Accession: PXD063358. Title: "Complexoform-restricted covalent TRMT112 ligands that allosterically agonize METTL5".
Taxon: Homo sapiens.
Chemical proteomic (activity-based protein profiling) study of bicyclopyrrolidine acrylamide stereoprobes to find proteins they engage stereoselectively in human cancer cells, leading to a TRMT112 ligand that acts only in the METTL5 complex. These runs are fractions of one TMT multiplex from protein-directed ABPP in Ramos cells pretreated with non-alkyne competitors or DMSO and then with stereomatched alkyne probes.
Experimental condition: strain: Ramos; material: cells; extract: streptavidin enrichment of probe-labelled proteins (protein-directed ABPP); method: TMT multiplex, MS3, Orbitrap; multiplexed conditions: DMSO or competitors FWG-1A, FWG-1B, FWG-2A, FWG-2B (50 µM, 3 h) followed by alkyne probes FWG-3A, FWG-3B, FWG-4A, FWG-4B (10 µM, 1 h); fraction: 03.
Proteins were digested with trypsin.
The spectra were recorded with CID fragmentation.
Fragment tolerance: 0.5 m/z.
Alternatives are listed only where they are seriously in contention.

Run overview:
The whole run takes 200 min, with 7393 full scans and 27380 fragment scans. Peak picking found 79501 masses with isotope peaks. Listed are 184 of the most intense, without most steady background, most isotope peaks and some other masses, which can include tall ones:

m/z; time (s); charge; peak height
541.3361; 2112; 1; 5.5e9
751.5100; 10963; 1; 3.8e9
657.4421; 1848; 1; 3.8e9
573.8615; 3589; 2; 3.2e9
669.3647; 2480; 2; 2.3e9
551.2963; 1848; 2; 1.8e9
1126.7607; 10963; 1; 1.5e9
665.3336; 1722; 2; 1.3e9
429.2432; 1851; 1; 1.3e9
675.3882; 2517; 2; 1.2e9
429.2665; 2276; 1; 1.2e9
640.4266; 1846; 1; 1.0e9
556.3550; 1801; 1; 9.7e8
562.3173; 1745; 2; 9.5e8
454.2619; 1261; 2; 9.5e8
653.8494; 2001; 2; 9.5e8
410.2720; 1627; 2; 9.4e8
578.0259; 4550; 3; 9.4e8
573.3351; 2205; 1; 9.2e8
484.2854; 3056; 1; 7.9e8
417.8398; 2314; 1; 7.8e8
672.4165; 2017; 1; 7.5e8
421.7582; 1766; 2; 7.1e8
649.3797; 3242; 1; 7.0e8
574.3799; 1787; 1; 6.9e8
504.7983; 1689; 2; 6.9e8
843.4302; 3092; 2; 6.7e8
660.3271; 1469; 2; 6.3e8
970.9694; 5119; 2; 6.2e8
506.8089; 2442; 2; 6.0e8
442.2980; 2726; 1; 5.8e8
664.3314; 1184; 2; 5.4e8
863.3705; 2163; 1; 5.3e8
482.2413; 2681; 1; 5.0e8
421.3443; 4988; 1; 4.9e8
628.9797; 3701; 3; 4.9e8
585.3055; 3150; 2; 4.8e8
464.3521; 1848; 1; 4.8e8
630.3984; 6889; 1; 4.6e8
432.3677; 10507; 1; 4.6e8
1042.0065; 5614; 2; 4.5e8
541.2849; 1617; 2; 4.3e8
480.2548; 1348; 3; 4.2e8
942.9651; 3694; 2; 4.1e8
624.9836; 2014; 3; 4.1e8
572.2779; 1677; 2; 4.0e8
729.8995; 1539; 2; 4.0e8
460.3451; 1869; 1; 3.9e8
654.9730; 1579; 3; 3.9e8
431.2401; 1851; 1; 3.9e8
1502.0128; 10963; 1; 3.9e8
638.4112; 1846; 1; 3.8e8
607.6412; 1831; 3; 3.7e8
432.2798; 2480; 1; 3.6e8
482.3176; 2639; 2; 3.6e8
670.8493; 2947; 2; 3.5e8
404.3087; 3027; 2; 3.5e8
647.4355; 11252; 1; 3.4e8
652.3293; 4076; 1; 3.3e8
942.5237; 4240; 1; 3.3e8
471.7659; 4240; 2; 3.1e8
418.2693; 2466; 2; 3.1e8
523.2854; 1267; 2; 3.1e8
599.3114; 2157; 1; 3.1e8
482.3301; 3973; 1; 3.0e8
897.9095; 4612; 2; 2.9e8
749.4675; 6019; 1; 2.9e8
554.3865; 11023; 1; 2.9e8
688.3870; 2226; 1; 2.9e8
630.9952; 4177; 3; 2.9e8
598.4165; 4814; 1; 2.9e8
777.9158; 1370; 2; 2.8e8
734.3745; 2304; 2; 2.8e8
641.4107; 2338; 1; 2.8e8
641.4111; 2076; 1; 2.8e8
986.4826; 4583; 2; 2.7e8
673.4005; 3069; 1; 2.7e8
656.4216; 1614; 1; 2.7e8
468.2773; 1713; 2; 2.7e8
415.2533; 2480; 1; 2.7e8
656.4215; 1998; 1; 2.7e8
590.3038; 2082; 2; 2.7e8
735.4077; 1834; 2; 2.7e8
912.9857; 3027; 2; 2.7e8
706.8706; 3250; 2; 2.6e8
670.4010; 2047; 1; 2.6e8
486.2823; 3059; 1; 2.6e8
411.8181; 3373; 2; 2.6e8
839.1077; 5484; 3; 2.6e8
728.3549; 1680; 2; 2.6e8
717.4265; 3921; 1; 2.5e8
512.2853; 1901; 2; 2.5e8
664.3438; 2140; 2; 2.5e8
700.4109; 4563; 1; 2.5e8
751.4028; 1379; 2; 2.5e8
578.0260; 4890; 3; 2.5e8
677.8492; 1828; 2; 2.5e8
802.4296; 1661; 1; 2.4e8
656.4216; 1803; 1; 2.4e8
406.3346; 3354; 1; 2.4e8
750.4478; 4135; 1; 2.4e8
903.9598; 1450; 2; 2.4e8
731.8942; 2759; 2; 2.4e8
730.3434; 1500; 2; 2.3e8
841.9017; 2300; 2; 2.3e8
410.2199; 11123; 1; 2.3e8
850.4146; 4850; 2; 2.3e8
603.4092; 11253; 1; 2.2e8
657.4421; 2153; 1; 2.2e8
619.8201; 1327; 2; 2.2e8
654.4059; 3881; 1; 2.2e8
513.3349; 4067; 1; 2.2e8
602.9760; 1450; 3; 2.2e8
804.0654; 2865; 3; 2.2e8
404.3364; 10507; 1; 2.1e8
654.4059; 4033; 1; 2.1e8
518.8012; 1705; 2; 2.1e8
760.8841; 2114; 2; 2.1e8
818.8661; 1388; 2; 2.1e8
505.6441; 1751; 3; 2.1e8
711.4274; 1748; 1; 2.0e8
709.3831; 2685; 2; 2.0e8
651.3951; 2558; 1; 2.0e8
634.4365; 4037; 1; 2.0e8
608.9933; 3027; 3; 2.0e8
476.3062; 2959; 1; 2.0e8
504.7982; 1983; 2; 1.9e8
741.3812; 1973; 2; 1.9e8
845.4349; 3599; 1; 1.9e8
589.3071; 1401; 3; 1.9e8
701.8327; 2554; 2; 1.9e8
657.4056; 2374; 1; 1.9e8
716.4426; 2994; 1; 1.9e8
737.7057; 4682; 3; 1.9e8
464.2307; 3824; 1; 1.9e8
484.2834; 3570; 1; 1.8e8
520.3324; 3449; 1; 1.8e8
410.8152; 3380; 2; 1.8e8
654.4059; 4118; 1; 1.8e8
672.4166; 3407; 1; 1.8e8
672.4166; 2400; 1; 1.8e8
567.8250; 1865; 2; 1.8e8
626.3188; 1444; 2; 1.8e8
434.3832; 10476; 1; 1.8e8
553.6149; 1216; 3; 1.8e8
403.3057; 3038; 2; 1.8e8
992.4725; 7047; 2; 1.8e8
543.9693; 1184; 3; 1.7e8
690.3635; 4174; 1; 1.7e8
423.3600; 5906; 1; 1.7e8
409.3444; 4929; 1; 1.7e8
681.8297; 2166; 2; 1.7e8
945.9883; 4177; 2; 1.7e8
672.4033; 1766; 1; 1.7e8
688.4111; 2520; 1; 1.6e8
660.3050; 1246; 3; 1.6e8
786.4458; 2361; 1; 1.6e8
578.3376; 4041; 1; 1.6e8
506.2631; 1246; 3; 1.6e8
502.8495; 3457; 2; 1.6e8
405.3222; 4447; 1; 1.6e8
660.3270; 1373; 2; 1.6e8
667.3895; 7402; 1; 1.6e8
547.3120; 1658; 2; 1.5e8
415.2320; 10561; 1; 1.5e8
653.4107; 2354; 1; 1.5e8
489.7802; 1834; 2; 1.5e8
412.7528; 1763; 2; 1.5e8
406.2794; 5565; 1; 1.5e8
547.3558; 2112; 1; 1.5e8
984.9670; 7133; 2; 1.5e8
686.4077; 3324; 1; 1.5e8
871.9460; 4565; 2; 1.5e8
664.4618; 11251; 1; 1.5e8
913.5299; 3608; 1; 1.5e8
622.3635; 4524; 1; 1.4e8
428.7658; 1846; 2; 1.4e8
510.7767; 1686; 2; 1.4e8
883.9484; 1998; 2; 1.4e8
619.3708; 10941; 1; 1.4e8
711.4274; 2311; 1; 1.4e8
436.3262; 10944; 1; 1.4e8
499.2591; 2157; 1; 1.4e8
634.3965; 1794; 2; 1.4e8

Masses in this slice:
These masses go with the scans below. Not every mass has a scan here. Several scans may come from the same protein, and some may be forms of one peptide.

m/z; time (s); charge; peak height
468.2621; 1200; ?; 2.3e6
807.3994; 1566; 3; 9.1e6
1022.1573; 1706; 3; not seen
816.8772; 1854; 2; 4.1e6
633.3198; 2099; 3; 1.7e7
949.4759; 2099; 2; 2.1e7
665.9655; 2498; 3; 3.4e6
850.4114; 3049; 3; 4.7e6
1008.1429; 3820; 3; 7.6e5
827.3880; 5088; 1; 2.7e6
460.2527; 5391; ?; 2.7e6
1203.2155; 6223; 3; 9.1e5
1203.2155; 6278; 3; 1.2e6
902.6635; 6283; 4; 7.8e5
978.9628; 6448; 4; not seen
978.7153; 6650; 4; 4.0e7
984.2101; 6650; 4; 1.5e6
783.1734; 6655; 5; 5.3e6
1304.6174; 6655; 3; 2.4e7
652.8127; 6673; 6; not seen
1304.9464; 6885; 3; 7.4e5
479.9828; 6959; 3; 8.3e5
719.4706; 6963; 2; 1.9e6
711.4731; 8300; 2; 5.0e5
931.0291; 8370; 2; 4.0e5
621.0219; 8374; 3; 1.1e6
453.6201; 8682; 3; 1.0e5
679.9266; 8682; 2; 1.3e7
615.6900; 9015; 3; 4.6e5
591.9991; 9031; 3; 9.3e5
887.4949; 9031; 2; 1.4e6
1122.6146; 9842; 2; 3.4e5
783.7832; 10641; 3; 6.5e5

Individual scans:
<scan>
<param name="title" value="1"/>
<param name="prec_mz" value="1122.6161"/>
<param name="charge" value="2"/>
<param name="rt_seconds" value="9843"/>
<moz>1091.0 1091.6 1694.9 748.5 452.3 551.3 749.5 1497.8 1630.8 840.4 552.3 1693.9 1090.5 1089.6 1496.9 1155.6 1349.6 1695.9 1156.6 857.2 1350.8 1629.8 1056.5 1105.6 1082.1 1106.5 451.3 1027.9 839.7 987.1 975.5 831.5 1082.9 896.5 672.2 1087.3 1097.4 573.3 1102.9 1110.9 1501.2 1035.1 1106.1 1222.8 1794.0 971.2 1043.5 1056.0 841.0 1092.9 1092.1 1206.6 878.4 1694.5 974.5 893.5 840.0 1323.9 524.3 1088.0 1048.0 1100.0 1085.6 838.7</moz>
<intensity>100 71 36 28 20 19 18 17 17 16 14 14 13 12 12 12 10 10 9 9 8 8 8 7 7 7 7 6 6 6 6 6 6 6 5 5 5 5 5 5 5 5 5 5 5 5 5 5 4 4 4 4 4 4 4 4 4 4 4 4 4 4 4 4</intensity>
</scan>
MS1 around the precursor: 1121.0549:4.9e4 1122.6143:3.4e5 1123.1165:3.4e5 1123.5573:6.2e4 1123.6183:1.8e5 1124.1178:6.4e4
Interpretation: [TMTpro]-FVPYYDLFM[Oxidation]PSLK[TMTpro] (moderate, 80%); or [TMTpro]-FVPYYDIFM[Oxidation]PSLK[TMTpro] (very low, 20%)
The I/L forms fit the peaks equally well.
From: Importin-5 (IPO5, O00410) (or a close relative)
Interpreted peaks (top candidate):
451.3 → y1
748.5 → y4
1155.6 → y7
1693.9 → y11
452.3 → b1
551.3 → b2
974.5 → b5
1089.6 → b6
1349.6 → b8
1496.9 → b9
1794.0 → b12
749.5 → y4 M+1
1156.6 → y7 M+1
1350.8 → b8 M+1

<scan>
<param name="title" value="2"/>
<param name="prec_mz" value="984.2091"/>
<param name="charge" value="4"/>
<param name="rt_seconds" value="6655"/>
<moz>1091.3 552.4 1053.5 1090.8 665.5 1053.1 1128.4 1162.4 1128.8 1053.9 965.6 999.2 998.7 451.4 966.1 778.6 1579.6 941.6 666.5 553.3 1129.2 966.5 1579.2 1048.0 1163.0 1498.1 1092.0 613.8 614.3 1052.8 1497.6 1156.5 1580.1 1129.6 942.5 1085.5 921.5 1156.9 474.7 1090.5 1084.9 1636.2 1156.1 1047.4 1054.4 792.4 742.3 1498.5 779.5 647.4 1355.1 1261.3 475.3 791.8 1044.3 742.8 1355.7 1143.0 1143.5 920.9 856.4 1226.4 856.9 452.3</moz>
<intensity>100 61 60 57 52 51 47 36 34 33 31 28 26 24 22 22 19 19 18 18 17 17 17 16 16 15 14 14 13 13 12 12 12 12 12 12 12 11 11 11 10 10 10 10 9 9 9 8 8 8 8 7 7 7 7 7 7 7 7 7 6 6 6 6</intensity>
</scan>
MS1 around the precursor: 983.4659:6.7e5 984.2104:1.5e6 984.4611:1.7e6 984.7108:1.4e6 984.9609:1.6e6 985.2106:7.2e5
Interpretation: [TMTpro]-RQDEDYDEQVEESLQDEDDNDVYILTK[TMTpro] plus a sodium ion in place of a proton (+21.982 Da), site not determined (high, 90%)
From: Importin-5 (IPO5, O00410)
Interpreted peaks:
451.4 → y1
552.4 → y2
665.5 → y3
778.6 → y4
941.6 → y5
1048.0 → y15^2
474.7 → b5^2
613.8 → b7^2
1355.7 → b8
742.3 → b9^2
791.8 → b10^2
856.4 → b11^2
920.9 → b12^2
1085.5 → b15^2
1497.6 → b22^2
647.4 → y3-H2O
452.3 → y1 M+1
553.3 → y2 M+1
666.5 → y3 M+1
779.5 → y4 M+1
942.5 → y5 M+1

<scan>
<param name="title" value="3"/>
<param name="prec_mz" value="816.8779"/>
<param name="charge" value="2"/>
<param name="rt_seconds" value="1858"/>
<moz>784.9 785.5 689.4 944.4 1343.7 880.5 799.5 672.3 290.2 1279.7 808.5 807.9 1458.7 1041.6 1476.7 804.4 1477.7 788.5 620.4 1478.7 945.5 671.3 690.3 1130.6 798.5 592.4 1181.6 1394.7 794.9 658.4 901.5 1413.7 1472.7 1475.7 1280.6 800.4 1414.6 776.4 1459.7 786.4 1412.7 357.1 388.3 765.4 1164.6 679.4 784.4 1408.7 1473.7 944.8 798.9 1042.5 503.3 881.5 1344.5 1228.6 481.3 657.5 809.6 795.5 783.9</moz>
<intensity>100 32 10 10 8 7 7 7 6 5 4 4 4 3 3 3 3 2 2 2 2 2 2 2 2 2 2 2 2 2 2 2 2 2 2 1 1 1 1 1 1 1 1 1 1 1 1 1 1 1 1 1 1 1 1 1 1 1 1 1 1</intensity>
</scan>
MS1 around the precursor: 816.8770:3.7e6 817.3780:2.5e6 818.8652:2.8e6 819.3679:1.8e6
Interpretation: [TMTpro]-M[Oxidation]FTEDQGVDDR (very high, 99%)
From: Nuclear autoantigen Sp-100 (SP100, P23497)
Interpreted peaks:
290.2 → y2
689.4 → y6
804.4 → y7
1181.6 → y10
944.4 → b5
1228.6 → b8
1343.7 → b9
1458.7 → b10
671.3 → y6-H2O
807.9 → parent-H2O^2
690.3 → y6 M+1
1344.5 → b9 M+1
1459.7 → b10 M+1

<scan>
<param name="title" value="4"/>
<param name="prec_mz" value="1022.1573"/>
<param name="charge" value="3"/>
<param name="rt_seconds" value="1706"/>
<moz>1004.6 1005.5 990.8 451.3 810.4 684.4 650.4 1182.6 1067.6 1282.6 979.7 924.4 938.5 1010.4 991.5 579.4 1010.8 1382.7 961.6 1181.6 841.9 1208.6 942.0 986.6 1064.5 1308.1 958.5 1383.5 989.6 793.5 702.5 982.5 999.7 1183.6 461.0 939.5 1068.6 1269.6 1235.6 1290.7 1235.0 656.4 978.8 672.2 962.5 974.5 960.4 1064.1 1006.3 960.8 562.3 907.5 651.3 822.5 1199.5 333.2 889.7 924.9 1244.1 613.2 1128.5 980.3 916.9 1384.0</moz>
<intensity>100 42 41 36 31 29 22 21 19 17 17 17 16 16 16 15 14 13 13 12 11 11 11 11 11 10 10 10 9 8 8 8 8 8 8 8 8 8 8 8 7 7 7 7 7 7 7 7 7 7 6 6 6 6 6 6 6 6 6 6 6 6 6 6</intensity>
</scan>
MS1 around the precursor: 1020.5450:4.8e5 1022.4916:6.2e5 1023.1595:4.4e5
Interpretation: DTTSDK[TMTpro]DDSLGSQQTNEQC[Carbamidomethyl]AQK[TMTpro] (very high, 99%)
From: Nuclear autoantigen Sp-100 (SP100, P23497)
Interpreted peaks:
451.3 → y1
579.4 → y2
650.4 → y3
810.4 → y4
938.5 → y5
1181.6 → y7
1282.6 → y8
841.9 → y12^2
942.0 → y14^2
1182.6 → b8
1269.6 → b9
1382.7 → b10
1064.1 → b17^2
562.3 → y2-NH3
793.5 → y4-NH3
999.7 → y15^2 or b16^2
1067.6 → y6 or b7
651.3 → y3 M+1
939.5 → y5 M+1
1183.6 → b8 M+1

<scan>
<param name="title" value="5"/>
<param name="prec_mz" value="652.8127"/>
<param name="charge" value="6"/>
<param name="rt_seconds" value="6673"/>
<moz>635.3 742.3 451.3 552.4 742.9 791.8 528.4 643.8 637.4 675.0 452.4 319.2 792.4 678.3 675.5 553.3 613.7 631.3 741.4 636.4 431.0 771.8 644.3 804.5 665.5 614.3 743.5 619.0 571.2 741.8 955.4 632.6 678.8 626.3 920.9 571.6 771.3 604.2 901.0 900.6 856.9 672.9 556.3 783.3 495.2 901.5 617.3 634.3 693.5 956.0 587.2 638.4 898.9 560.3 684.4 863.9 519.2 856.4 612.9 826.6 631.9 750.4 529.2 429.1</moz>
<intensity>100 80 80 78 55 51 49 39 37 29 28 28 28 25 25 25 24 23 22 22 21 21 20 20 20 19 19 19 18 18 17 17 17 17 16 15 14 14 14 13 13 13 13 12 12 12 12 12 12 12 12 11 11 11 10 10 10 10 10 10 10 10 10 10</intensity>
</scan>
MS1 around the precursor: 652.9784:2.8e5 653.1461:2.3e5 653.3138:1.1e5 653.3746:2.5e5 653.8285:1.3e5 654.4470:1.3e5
Against scan 2, this peptide measures about 21.97 Da lighter. Shared peaks include scan 2's b9^2, b10^2, b11^2, y1, y2 and y3.
Interpretation: [TMTpro]-RQDEDYDEQVEESLQDEDDNDVYILTK[TMTpro] (high, 90%)
From: Importin-5 (IPO5, O00410)
Interpreted peaks:
451.3 → y1
552.4 → y2
665.5 → y3
635.3 → y8^2
742.3 → b9^2
791.8 → b10^2
856.4 → b11^2
452.4 → y1 M+1
553.3 → y2 M+1

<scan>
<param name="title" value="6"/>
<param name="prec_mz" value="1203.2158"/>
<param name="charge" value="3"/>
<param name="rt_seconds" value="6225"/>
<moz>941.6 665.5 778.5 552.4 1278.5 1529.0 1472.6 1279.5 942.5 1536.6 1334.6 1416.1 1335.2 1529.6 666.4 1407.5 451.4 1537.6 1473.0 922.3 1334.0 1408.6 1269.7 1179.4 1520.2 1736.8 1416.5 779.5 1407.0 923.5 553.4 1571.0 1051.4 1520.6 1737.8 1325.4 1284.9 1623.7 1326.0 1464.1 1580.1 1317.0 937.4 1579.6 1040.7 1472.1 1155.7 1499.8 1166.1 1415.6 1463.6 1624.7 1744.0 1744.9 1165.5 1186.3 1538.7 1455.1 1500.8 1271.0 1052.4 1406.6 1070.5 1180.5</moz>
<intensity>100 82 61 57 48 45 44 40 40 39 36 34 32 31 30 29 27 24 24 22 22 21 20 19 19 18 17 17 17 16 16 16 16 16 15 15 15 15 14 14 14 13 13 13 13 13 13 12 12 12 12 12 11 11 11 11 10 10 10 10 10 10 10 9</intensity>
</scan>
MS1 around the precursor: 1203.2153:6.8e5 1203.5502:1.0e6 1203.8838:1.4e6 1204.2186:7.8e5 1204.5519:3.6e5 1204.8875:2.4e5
Against scan 5, the neutral mass is about 304.21 Da lighter. Shared peaks include scan 5's y1, y2 and y3.
Interpretation: RQDEDYDEQVEESLQDEDDNDVYILTK[TMTpro] (very high, 99%)
From: Importin-5 (IPO5, O00410)
Interpreted peaks:
451.4 → y1
552.4 → y2
665.5 → y3
778.5 → y4
941.6 → y5
1040.7 → y6
1155.7 → y7
1269.7 → y8
1499.8 → y10
1744.0 → y12
1165.5 → y17^2
922.3 → b7
1051.4 → b8
1179.4 → b9
1278.5 → b10
1407.5 → b11
1536.6 → b12
1623.7 → b13
1736.8 → b14
1284.9 → b21^2
1334.0 → b22^2
1415.6 → b23^2
1472.6 → b24^2
1529.0 → b25^2
1579.6 → b26^2
1406.6 → b23-H2O^2
553.4 → y2 M+1
666.4 → y3 M+1
779.5 → y4 M+1
923.5 → b7 M+1
942.5 → y5 M+1
1052.4 → b8 M+1
1180.5 → b9 M+1
1279.5 → b10 M+1
1408.6 → b11 M+1
1500.8 → y10 M+1
1537.6 → b12 M+1
1624.7 → b13 M+1
1737.8 → b14 M+1
1744.9 → y12 M+1

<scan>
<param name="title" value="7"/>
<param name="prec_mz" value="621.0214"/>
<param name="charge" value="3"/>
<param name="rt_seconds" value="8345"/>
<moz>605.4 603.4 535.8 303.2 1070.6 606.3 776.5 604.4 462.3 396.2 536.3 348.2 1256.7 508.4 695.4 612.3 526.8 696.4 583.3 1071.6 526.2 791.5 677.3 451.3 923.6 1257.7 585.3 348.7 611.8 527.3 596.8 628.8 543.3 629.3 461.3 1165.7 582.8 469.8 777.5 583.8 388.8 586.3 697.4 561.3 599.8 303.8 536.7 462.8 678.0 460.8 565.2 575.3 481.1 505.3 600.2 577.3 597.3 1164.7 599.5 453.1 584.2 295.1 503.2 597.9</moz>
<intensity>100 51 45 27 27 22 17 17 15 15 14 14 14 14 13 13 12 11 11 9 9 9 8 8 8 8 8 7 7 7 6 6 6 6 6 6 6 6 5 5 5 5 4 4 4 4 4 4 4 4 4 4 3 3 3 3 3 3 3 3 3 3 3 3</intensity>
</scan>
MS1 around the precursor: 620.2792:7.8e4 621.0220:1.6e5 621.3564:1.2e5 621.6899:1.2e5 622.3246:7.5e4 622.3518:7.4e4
Interpretation: [TMTpro]-SLTAVFM[Oxidation]WPGK[TMTpro] (very high, 99%)
From: Equilibrative nucleoside transporter 1 (SLC29A1, Q99808)
Interpreted peaks:
451.3 → y1
508.4 → y2
605.4 → y3
303.2 → y3^2
791.5 → y4
396.2 → y4^2
469.8 → y5^2
543.3 → y6^2
505.3 → b2
776.5 → b5
388.8 → b5^2
923.6 → b6
462.3 → b6^2
1070.6 → b7
535.8 → b7^2
1256.7 → b8
526.8 → b7-H2O^2
677.3 → b9^2 or b4
777.5 → b5 M+1
1071.6 → b7 M+1
1257.7 → b8 M+1

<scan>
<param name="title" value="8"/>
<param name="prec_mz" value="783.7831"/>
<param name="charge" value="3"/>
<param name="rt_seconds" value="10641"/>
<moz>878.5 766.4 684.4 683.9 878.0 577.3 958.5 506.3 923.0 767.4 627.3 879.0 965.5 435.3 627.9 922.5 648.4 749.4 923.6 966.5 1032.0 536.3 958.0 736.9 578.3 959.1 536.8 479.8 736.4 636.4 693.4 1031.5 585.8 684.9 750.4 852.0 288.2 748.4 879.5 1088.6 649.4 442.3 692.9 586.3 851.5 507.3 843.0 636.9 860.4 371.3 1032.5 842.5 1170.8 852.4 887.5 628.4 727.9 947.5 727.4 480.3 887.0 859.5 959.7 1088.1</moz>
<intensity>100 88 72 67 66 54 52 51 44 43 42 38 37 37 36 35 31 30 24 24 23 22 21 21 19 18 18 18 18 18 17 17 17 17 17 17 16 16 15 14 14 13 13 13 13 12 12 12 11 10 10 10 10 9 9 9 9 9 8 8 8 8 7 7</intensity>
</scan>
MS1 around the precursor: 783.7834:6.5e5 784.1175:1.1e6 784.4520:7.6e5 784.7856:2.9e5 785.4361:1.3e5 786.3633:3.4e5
Interpretation: [TMTpro]-QLALEVIVTLSETAAAM[Oxidation]LR (very high, 99%)
From: Importin-5 (IPO5, O00410)
Interpreted peaks:
288.2 → y2
435.3 → y3
506.3 → y4
577.3 → y5
648.4 → y6
749.4 → y7
878.5 → y8
965.5 → y9
859.5 → b5
1170.8 → b8
636.4 → b9^2
692.9 → b10^2
736.4 → b11^2
851.5 → b13^2
887.0 → b14^2
923.0 → b15^2
958.0 → b16^2
1031.5 → b17^2
1088.6 → b18^2
860.4 → y8-H2O
947.5 → y9-H2O
627.3 → b9-H2O^2
683.9 → b10-H2O^2
878.0 → b14-H2O^2
842.5 → b5-NH3 or b13-H2O^2
507.3 → y4 M+1
578.3 → y5 M+1
649.4 → y6 M+1
750.4 → y7 M+1
966.5 → y9 M+1

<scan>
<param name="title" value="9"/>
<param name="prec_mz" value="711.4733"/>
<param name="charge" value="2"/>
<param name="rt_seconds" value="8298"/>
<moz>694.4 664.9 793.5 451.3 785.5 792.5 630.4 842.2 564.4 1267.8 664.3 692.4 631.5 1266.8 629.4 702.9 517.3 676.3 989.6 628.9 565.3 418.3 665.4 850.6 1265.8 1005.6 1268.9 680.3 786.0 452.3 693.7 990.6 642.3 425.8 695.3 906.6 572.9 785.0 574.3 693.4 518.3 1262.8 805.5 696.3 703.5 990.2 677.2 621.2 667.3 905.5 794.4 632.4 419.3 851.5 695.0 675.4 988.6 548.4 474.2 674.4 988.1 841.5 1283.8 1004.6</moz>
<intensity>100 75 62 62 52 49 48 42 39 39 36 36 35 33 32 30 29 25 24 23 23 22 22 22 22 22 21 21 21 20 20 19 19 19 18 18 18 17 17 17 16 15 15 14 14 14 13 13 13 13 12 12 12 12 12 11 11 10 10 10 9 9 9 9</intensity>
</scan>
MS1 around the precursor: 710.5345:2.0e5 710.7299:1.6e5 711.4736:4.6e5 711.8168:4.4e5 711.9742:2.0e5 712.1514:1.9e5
Interpretation: [TMTpro]-LVLPMIK[TMTpro] (very high, 99%)
From: Importin-5 (IPO5, O00410)
Interpreted peaks:
451.3 → y1
564.4 → y2
792.5 → y4
905.5 → y5
1004.6 → y6
418.3 → b1
517.3 → b2
630.4 → b3
702.9 → parent-H2O^2
452.3 → y1 M+1

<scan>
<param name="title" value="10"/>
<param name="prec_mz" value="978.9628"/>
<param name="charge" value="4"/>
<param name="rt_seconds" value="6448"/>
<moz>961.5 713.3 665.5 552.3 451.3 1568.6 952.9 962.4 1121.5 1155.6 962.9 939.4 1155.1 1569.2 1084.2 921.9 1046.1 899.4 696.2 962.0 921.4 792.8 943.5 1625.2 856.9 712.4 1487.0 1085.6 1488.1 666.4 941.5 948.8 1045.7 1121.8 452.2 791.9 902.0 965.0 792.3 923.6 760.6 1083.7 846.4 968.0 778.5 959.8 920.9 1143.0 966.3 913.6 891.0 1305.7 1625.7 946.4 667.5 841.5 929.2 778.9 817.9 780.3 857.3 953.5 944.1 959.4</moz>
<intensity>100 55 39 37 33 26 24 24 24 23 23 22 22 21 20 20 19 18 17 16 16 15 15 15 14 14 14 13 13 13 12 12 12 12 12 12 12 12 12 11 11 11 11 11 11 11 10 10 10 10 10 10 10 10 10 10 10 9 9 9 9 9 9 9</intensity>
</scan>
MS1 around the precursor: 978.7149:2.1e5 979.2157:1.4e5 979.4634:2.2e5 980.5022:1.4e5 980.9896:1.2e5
Interpretation: [TMTpro]-RQDEDYDEQ[Deamidated]VEESLQDEDDNDVYILTK[TMTpro] (low, 50%); or [TMTpro]-RQ[Deamidated]DEDYDEQVEESLQDEDDNDVYILTK[TMTpro] (low, 40%)
The fragments leave the site open.
From: Importin-5 (IPO5, O00410)
Interpreted peaks (top candidate):
451.3 → y1
552.3 → y2
665.5 → y3
778.5 → y4
941.5 → y5
1155.6 → y7
792.3 → b10^2
856.9 → b11^2
921.4 → b12^2
965.0 → b13^2
1085.6 → b15^2
1143.0 → b16^2
1487.0 → b22^2
1568.6 → b23^2
1625.2 → b24^2
760.6 → y4-H2O
923.6 → y5-H2O
452.2 → y1 M+1
666.4 → y3 M+1

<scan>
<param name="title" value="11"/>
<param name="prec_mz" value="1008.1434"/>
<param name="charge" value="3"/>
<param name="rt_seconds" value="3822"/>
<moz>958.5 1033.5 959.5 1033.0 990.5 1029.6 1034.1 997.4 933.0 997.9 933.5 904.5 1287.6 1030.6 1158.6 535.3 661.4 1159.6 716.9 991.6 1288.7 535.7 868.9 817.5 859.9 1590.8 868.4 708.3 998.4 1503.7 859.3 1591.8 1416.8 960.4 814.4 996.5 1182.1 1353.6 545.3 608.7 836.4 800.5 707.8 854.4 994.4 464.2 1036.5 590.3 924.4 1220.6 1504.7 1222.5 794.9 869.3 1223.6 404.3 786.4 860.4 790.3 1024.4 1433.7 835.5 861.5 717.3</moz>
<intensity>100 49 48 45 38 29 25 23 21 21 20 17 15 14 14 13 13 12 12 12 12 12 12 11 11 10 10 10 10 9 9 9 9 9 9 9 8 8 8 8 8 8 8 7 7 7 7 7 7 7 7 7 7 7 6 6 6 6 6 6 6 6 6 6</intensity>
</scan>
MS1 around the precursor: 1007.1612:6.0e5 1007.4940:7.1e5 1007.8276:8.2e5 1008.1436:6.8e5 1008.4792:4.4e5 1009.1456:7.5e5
Interpretation: [TMTpro]-VIGQDHDFSESSEEEAPAEASSGALR (very high, 99%)
From: Nuclear autoantigen Sp-100 (SP100, P23497)
Interpreted peaks:
590.3 → y6
661.4 → y7
790.3 → y8
958.5 → y10
1029.6 → y11
1158.6 → y12
1287.6 → y13
1416.8 → y14
1503.7 → y15
1590.8 → y16
836.4 → y24^3
404.3 → b1
817.5 → b5
535.3 → b7^2
716.9 → b10^2
868.9 → b13^2
933.0 → b14^2
997.4 → b15^2
1033.0 → b16^2
800.5 → b5-NH3
959.5 → y10 M+1
1030.6 → y11 M+1
1159.6 → y12 M+1
1288.7 → y13 M+1
1504.7 → y15 M+1
1591.8 → y16 M+1

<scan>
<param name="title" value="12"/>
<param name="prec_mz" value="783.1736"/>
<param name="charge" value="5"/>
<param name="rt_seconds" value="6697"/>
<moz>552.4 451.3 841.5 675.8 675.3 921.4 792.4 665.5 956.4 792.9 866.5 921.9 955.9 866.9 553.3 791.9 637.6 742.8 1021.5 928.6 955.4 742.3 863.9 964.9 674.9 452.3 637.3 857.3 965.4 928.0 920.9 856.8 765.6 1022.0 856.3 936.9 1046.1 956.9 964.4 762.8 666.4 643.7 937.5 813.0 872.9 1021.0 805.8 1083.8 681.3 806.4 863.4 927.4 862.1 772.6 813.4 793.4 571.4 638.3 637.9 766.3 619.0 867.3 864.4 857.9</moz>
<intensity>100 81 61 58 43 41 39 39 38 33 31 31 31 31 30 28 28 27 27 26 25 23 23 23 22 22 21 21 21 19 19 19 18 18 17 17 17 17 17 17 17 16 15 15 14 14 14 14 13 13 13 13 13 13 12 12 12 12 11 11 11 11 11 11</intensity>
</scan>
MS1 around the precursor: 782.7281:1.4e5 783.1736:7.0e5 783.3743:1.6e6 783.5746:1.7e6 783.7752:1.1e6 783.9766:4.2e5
The same neutral mass as scan 5, at another charge and at about the same time. Shared peaks include scan 5's b9^2, y1, y2 and y3.
Interpretation: [TMTpro]-RQDEDYDEQVEESLQDEDDNDVYILTK[TMTpro] (high, 90%)
From: Importin-5 (IPO5, O00410)
Interpreted peaks:
451.3 → y1
552.4 → y2
665.5 → y3
742.3 → b9^2
792.4 → b10^2
920.9 → b12^2
964.4 → b13^2
1021.0 → b14^2
571.4 → b2-H2O
452.3 → y1 M+1
553.3 → y2 M+1
666.4 → y3 M+1

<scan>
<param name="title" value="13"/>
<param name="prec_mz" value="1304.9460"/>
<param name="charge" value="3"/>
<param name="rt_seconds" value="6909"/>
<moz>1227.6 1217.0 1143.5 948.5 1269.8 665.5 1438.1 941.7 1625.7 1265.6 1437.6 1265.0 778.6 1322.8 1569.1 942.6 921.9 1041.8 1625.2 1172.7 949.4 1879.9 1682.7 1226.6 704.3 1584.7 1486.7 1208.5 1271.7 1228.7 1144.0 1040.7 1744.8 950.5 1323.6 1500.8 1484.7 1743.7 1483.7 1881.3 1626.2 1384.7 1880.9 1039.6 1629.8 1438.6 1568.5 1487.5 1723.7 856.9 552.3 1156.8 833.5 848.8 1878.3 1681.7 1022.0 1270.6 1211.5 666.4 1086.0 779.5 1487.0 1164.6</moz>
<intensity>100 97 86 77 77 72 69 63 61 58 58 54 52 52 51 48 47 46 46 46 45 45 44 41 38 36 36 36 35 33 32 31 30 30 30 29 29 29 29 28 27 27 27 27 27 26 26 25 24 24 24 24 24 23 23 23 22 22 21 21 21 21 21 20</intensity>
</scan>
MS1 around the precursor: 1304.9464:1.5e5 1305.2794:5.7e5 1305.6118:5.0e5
Against scan 5, the neutral mass is about 0.98 Da heavier. The peaks in common include scan 5's b11^2, y2 and y3.
Interpretation: [TMTpro]-RQDEDYDEQ[Deamidated]VEESLQDEDDNDVYILTK[TMTpro] (moderate, 65%); or [TMTpro]-RQ[Deamidated]DEDYDEQVEESLQDEDDNDVYILTK[TMTpro] (very low, 25%)
The fragments leave the site open.
From: Importin-5 (IPO5, O00410)
Interpreted peaks (top candidate):
552.3 → y2
665.5 → y3
778.6 → y4
941.7 → y5
1040.7 → y6
1269.8 → y8
1384.7 → y9
704.3 → b3
833.5 → b4
948.5 → b5
1226.6 → b7
1484.7 → b9
856.9 → b11^2
1086.0 → b15^2
1143.5 → b16^2
1265.0 → b18^2
1322.8 → b19^2
1437.6 → b21^2
1486.7 → b22^2
1568.5 → b23^2
1681.7 → b25^2
1156.8 → y17-H2O^2
666.4 → y3 M+1
779.5 → y4 M+1
942.6 → y5 M+1
949.4 → b5 M+1
1270.6 → y8 M+1

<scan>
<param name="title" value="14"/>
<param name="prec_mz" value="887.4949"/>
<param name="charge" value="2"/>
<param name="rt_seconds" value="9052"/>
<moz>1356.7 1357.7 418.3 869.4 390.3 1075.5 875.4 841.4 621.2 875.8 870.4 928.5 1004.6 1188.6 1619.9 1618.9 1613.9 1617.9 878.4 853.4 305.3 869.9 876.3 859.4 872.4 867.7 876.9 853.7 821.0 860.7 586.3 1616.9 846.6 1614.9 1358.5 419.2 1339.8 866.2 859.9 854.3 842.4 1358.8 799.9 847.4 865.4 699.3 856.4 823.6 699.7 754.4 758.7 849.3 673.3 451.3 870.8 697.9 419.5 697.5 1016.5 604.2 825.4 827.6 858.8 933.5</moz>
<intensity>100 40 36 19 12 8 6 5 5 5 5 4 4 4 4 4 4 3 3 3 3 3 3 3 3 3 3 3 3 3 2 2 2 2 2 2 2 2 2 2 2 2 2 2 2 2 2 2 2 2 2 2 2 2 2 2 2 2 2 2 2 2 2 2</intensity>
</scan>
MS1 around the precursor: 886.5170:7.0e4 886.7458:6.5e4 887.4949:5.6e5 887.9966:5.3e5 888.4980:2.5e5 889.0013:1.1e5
Interpretation: [TMTpro]-IPAIFSPAFYTSR (very high, 98%)
From: TNF receptor-associated factor 2 (TRAF2, Q12933)
Interpreted peaks:
841.4 → y7
928.5 → y8
1075.5 → y9
1188.6 → y10
1356.7 → y12
418.3 → b1
586.3 → b3
846.6 → b5
1339.8 → y12-NH3
390.3 → a1
878.4 → parent-H2O^2
419.2 → b1 M+1
842.4 → y7 M+1
1357.7 → y12 M+1

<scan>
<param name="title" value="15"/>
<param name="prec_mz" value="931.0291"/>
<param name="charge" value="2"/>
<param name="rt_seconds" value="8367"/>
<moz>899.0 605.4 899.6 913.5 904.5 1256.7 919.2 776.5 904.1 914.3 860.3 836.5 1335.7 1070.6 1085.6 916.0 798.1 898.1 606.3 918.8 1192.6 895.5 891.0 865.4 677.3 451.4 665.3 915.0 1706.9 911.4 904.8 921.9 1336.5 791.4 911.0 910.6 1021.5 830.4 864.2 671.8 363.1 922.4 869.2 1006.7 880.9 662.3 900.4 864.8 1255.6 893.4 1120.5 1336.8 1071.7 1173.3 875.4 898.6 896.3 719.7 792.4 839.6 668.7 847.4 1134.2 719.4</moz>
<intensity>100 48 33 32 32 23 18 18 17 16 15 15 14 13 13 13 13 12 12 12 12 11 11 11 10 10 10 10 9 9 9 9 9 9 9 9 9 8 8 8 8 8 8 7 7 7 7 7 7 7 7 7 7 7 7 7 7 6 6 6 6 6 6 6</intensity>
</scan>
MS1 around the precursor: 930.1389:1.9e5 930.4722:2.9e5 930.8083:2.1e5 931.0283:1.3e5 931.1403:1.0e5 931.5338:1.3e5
Same neutral mass as scan 7, in a different charge state and at about the same time. Shared peaks include that scan's b5, b7, b8, y1, y3 and y4.
Interpretation: [TMTpro]-SLTAVFM[Oxidation]WPGK[TMTpro] (very high, 99%)
From: Equilibrative nucleoside transporter 1 (SLC29A1, Q99808)
Interpreted peaks:
451.4 → y1
605.4 → y3
791.4 → y4
1085.6 → y6
1255.6 → y8
677.3 → b4
776.5 → b5
1070.6 → b7
1256.7 → b8
1335.7 → b9-H2O
895.5 → a6
921.9 → parent-H2O^2
1071.7 → b7 M+1
1336.5 → b9-H2O M+1

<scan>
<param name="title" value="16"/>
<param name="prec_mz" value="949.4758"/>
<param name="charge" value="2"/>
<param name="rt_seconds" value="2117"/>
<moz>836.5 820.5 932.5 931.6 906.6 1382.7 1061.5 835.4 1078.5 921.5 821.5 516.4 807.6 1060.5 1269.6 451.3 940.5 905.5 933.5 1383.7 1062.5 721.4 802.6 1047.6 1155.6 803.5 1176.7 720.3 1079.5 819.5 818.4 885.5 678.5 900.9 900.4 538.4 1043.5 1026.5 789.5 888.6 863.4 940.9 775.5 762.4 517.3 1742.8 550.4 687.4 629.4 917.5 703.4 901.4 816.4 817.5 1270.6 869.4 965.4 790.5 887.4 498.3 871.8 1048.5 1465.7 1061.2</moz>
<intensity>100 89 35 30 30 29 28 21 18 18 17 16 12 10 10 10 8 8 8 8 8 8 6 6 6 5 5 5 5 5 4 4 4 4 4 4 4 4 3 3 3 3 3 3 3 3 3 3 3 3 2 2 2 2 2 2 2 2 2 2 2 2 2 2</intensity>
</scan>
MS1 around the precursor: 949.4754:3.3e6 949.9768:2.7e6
Interpretation: QAEETYENIPGQSK[TMTpro] (very high, 99%)
From: Importin-5 (IPO5, O00410)
Interpreted peaks:
451.3 → y1
538.4 → y2
820.5 → y5
1047.6 → y7
1176.7 → y8
885.5 → y13^2
965.4 → b8
1078.5 → b9
802.6 → y5-H2O
1060.5 → b9-H2O
1061.5 → b9-NH3
940.5 → parent-H2O^2
821.5 → y5 M+1
1048.5 → y7 M+1
1062.5 → b9-NH3 M+1
1079.5 → b9 M+1

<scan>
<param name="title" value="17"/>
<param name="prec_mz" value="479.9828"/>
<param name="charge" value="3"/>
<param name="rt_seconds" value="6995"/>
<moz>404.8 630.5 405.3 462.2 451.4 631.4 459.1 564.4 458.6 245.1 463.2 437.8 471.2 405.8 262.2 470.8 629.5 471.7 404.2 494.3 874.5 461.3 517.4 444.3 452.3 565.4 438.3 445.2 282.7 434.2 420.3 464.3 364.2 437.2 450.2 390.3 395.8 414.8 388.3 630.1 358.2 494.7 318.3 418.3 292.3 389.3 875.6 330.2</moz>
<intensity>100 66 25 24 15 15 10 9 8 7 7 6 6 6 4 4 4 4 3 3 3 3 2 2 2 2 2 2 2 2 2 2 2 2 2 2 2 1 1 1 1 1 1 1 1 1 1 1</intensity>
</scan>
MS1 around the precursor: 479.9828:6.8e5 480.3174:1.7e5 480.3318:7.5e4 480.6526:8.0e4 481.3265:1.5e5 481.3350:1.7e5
Compared with scan 9, the neutral mass is about 15.99 Da heavier. Shared peaks include scan 9's b2, b3, y1 and y2.
Interpretation: [TMTpro]-LVLPM[Oxidation]IK[TMTpro] (very high, 99%)
From: Importin-5 (IPO5, O00410)
Interpreted peaks:
451.4 → y1
564.4 → y2
282.7 → y2^2
404.8 → y4^2
461.3 → y5^2
517.4 → b2
630.5 → b3
874.5 → b5
437.8 → b5^2
494.3 → b6^2
452.3 → y1 M+1
565.4 → y2 M+1
631.4 → b3 M+1
875.6 → b5 M+1

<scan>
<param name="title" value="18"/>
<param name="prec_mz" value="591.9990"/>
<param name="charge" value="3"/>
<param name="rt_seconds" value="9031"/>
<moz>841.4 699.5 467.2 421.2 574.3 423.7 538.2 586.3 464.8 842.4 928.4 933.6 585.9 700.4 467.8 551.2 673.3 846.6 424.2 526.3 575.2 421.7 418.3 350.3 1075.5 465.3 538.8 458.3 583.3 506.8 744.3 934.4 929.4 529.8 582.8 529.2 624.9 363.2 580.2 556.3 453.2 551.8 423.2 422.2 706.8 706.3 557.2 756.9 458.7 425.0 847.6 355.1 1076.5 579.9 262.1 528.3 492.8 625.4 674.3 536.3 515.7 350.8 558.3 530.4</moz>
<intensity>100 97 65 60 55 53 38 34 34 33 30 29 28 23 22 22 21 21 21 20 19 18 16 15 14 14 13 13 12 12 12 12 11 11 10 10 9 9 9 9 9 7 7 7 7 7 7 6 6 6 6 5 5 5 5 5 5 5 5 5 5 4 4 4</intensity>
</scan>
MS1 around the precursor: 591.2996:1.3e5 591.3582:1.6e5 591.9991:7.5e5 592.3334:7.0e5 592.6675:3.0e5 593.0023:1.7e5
The same neutral mass as scan 14, at another charge and at about the same time. Shared peaks include scan 14's b1, b3, b5, y7, y8 and y9.
Interpretation: [TMTpro]-IPAIFSPAFYTSR (very high, 99%)
From: TNF receptor-associated factor 2 (TRAF2, Q12933)
Interpreted peaks:
262.1 → y2
363.2 → y3
526.3 → y4
673.3 → y5
744.3 → y6
841.4 → y7
421.2 → y7^2
928.4 → y8
464.8 → y8^2
1075.5 → y9
538.2 → y9^2
418.3 → b1
586.3 → b3
699.5 → b4
350.3 → b4^2
846.6 → b5
423.7 → b5^2
933.6 → b6
467.2 → b6^2
515.7 → b7^2
551.2 → b8^2
624.9 → b9^2
706.3 → b10^2
756.9 → b11^2
529.2 → y9-H2O^2
458.3 → b6-H2O^2
506.8 → b7-H2O^2
674.3 → y5 M+1
700.4 → b4 M+1
842.4 → y7 M+1
847.6 → b5 M+1
929.4 → y8 M+1
934.4 → b6 M+1
1076.5 → y9 M+1

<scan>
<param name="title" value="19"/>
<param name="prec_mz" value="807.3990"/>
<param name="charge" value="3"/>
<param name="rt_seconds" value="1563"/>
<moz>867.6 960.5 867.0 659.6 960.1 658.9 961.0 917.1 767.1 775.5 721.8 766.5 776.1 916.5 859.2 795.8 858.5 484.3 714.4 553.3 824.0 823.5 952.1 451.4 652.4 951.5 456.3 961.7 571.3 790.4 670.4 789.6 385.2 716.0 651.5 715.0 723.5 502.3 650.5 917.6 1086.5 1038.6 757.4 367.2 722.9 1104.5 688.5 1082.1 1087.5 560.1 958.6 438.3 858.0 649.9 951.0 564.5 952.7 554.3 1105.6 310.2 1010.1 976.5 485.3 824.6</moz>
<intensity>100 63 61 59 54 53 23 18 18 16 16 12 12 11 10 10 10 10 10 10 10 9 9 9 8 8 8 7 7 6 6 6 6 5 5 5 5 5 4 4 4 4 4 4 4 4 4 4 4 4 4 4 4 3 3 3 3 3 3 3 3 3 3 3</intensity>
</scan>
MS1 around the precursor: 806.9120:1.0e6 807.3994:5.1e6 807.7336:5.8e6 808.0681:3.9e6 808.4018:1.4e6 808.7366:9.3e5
Interpretation: EESGVSVSNSQPTNESHSIK[TMTpro] (very high, 99%)
From: Equilibrative nucleoside transporter 1 (SLC29A1, Q99808)
Interpreted peaks:
451.4 → y1
564.5 → y2
651.5 → y3
658.9 → y9^2
766.5 → y11^2
823.5 → y12^2
867.0 → y13^2
916.5 → y14^2
960.1 → y15^2
721.8 → y18^3
502.3 → b5
688.5 → b7
775.5 → b8
1104.5 → b11
385.2 → b4-H2O
484.3 → b5-H2O
571.3 → b6-H2O
670.4 → b7-H2O
858.5 → y5-NH3 or y13-NH3^2
485.3 → b5-H2O M+1
1105.6 → b11 M+1

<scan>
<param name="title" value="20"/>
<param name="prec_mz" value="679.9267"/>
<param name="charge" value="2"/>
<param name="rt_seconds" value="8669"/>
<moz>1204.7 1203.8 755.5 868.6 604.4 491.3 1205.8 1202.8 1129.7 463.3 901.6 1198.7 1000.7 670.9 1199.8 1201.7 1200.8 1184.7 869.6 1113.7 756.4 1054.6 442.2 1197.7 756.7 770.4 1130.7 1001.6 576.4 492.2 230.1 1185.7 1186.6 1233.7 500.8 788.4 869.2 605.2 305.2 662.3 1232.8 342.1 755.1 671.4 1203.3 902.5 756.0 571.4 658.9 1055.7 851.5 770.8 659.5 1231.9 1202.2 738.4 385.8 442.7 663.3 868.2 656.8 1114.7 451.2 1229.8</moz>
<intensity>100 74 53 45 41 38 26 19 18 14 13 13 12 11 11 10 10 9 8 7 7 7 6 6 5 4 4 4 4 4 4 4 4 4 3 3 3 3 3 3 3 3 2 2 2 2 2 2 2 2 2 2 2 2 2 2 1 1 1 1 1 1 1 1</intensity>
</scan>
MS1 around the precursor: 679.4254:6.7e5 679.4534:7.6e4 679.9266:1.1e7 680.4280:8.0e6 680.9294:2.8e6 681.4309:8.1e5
Interpretation: [TMTpro]-WLPSLVLAR (very high, 99%)
From: Equilibrative nucleoside transporter 1 (SLC29A1, Q99808)
Interpreted peaks:
571.4 → y5
755.5 → y7
868.6 → y8
491.3 → b1
604.4 → b2
788.4 → b4
901.6 → b5
1000.7 → b6
1113.7 → b7
1184.7 → b8
342.1 → y3-NH3
770.4 → b4-H2O
463.3 → a1
576.4 → a2
670.9 → parent-H2O^2
492.2 → b1 M+1
605.2 → b2 M+1
902.5 → b5 M+1
1001.6 → b6 M+1
1114.7 → b7 M+1
1185.7 → b8 M+1

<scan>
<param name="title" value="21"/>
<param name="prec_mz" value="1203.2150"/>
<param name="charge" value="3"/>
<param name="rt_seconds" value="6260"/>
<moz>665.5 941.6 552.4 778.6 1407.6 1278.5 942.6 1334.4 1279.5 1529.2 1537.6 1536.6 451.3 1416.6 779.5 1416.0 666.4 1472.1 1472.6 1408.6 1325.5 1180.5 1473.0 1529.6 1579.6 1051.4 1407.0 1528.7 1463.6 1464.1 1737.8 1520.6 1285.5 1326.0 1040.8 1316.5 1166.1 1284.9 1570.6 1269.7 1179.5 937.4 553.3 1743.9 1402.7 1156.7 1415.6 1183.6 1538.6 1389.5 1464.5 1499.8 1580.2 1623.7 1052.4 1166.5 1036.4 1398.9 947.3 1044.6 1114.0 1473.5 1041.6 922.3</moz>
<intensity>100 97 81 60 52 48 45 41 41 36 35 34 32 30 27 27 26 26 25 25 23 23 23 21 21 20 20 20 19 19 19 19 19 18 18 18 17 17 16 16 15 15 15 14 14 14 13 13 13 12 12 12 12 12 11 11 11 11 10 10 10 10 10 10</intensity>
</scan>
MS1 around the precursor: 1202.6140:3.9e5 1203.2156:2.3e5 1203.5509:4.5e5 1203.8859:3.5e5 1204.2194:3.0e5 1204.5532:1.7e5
Same precursor as scan 6. Shared peaks include scan 6's y2, y3, y4, y5, y6, y8, y10 and y12.
Interpretation: RQDEDYDEQVEESLQDEDDNDVYILTK[TMTpro] (very high, 99%)
From: Importin-5 (IPO5, O00410)
Interpreted peaks:
451.3 → y1
552.4 → y2
665.5 → y3
778.6 → y4
941.6 → y5
1040.8 → y6
1269.7 → y8
1499.8 → y10
1743.9 → y12
1036.4 → y15^2
922.3 → b7
1051.4 → b8
1179.5 → b9
1278.5 → b10
1407.6 → b11
1536.6 → b12
1623.7 → b13
1284.9 → b21^2
1334.4 → b22^2
1416.0 → b23^2
1472.1 → b24^2
1528.7 → b25^2
1579.6 → b26^2
1156.7 → y17-H2O^2
1389.5 → b11-H2O
1407.0 → b23-NH3^2 or b23-H2O^2
1570.6 → b26-NH3^2 or b26-H2O^2
553.3 → y2 M+1
666.4 → y3 M+1
779.5 → y4 M+1
942.6 → y5 M+1
1041.6 → y6 M+1
1052.4 → b8 M+1
1279.5 → b10 M+1
1408.6 → b11 M+1
1537.6 → b12 M+1

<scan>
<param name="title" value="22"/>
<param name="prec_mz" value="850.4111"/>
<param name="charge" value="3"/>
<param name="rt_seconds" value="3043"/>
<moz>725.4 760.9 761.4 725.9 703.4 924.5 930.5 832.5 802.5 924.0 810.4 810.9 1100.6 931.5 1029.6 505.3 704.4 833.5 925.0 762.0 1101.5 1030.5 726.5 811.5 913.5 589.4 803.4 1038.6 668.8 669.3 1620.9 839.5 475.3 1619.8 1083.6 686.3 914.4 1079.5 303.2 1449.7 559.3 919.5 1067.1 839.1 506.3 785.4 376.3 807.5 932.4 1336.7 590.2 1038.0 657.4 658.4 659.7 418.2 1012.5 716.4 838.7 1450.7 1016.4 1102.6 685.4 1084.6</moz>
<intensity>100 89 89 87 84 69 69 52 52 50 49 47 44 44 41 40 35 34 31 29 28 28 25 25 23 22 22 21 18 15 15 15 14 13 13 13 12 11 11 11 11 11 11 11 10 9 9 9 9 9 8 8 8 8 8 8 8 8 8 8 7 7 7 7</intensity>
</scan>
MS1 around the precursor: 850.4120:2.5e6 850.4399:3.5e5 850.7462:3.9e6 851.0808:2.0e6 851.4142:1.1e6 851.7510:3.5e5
Interpretation: [TMTpro]-AEPTESC[Carbamidomethyl]EQIAVQVNNGDAGR (very high, 99%)
From: Nuclear autoantigen Sp-100 (SP100, P23497)
Interpreted peaks:
303.2 → y3
418.2 → y4
475.3 → y5
589.4 → y6
703.4 → y7
802.5 → y8
930.5 → y9
1029.6 → y10
1100.6 → y11
376.3 → b1
505.3 → b2
832.5 → b5
919.5 → b6
1079.5 → b7
1336.7 → b9
668.8 → b9^2
1449.7 → b10
725.4 → b10^2
760.9 → b11^2
1619.8 → b12
810.4 → b12^2
1038.0 → b16^2
686.3 → y7-NH3
785.4 → y8-NH3
913.5 → y9-NH3
1012.5 → y10-NH3
1083.6 → y11-NH3
716.4 → b10-H2O^2
924.0 → y17^2 or b14^2
506.3 → b2 M+1
590.2 → y6 M+1
704.4 → y7 M+1
803.4 → y8 M+1
833.5 → b5 M+1
914.4 → y9-NH3 M+1
931.5 → y9 M+1
1030.5 → y10 M+1
1084.6 → y11-NH3 M+1
1101.5 → y11 M+1
1450.7 → b10 M+1
1620.9 → b12 M+1

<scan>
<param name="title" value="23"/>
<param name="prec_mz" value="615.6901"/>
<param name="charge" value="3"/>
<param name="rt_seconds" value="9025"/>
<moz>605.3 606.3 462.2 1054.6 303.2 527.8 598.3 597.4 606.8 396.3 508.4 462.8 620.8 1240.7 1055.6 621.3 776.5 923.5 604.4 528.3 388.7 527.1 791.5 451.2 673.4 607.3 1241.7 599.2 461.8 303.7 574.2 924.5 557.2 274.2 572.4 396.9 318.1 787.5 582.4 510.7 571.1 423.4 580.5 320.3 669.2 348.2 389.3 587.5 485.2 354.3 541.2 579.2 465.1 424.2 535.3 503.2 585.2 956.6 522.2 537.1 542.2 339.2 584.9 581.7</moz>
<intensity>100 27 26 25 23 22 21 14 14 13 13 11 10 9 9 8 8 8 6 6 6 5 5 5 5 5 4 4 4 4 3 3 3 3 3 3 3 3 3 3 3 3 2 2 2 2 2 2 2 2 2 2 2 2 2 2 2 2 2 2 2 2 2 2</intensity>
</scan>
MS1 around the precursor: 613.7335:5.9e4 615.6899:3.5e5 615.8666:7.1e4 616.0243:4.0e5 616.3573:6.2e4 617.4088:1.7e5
Relative to scan 7, this peptide measures about 15.99 Da lighter. Shared peaks include that scan's b5^2, b6, y1, y2, y3, y3^2, y4 and y4^2. Moved by the same mass, divided by the ion's charge: that scan's b7 to 1054.6, b7^2 to 527.8, b8 to 1240.7, y5^2 to 461.8, y6^2 to 535.3.
Interpretation: [TMTpro]-SLTAVFMWPGK[TMTpro] (very high, 99%)
From: Equilibrative nucleoside transporter 1 (SLC29A1, Q99808)
Interpreted peaks:
451.2 → y1
508.4 → y2
605.3 → y3
303.2 → y3^2
791.5 → y4
396.3 → y4^2
461.8 → y5^2
535.3 → y6^2
776.5 → b5
388.7 → b5^2
923.5 → b6
1054.6 → b7
527.8 → b7^2
1240.7 → b8
621.3 → b8^2
924.5 → b6 M+1
1055.6 → b7 M+1
1241.7 → b8 M+1

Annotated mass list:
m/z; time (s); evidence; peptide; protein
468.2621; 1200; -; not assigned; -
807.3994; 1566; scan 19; EESGVSVSNSQPTNESHSIK[TMTpro]; SLC29A1
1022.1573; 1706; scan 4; DTTSDK[TMTpro]DDSLGSQQTNEQC[Carbamidomethyl]AQK[TMTpro]; SP100
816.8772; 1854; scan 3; [TMTpro]-M[Oxidation]FTEDQGVDDR; SP100
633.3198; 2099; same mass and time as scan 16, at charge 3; QAEETYENIPGQSK[TMTpro]; IPO5
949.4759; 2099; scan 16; QAEETYENIPGQSK[TMTpro]; IPO5
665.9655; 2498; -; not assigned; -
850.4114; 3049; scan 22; [TMTpro]-AEPTESC[Carbamidomethyl]EQIAVQVNNGDAGR; SP100
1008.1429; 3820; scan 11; [TMTpro]-VIGQDHDFSESSEEEAPAEASSGALR; SP100
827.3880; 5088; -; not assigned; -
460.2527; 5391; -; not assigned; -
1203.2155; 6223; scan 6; RQDEDYDEQVEESLQDEDDNDVYILTK[TMTpro]; IPO5
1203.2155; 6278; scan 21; RQDEDYDEQVEESLQDEDDNDVYILTK[TMTpro]; IPO5
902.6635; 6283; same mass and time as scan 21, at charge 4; RQDEDYDEQVEESLQDEDDNDVYILTK[TMTpro]; IPO5
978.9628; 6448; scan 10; [TMTpro]-RQDEDYDEQ[Deamidated]VEESLQDEDDNDVYILTK[TMTpro] (site uncertain); IPO5
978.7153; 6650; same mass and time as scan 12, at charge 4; [TMTpro]-RQDEDYDEQVEESLQDEDDNDVYILTK[TMTpro]; IPO5
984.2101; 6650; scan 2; [TMTpro]-RQDEDYDEQVEESLQDEDDNDVYILTK[TMTpro] plus a sodium ion in place of a proton (+21.982 Da), site not determined; IPO5
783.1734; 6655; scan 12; [TMTpro]-RQDEDYDEQVEESLQDEDDNDVYILTK[TMTpro]; IPO5
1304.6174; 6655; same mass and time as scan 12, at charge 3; [TMTpro]-RQDEDYDEQVEESLQDEDDNDVYILTK[TMTpro]; IPO5
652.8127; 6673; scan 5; [TMTpro]-RQDEDYDEQVEESLQDEDDNDVYILTK[TMTpro]; IPO5
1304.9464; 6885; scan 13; [TMTpro]-RQDEDYDEQ[Deamidated]VEESLQDEDDNDVYILTK[TMTpro] (site uncertain); IPO5
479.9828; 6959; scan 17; [TMTpro]-LVLPM[Oxidation]IK[TMTpro]; IPO5
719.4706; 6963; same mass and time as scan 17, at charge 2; [TMTpro]-LVLPM[Oxidation]IK[TMTpro]; IPO5
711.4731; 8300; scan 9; [TMTpro]-LVLPMIK[TMTpro]; IPO5
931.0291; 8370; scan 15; [TMTpro]-SLTAVFM[Oxidation]WPGK[TMTpro]; SLC29A1
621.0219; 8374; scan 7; [TMTpro]-SLTAVFM[Oxidation]WPGK[TMTpro]; SLC29A1
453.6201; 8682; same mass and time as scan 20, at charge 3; [TMTpro]-WLPSLVLAR; SLC29A1
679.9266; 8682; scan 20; [TMTpro]-WLPSLVLAR; SLC29A1
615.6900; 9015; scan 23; [TMTpro]-SLTAVFMWPGK[TMTpro]; SLC29A1
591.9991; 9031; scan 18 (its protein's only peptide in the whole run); [TMTpro]-IPAIFSPAFYTSR; TRAF2 (rests on one peptide)
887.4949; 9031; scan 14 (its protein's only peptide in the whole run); [TMTpro]-IPAIFSPAFYTSR; TRAF2 (rests on one peptide)
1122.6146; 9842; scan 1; [TMTpro]-FVPYYDLFM[Oxidation]PSLK[TMTpro] (I or L uncertain); IPO5 (or a close relative)
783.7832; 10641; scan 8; [TMTpro]-QLALEVIVTLSETAAAM[Oxidation]LR; IPO5

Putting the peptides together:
- Scans 1, 2, 5, 6, 8, 9, 10, 12, 13, 16, 17 and 21: 5 peptides of Importin-5 (IPO5, O00410). These scans cover residues 28-41, 277-295, 354-360, 527-539 and 815-841 of its 1097 residues. 1 of the peptides could also come from a close relative.
- Scans 3, 4, 11 and 22: 4 peptides of Nuclear autoantigen Sp-100 (SP100, P23497). These scans cover residues 37-47, 220-262 and 399-424 of its 879 residues.
- Scans 7, 15, 19, 20 and 23: 3 peptides of Equilibrative nucleoside transporter 1 (SLC29A1, Q99808). These scans cover residues 264-283, 346-356 and 360-368 of its 456 residues.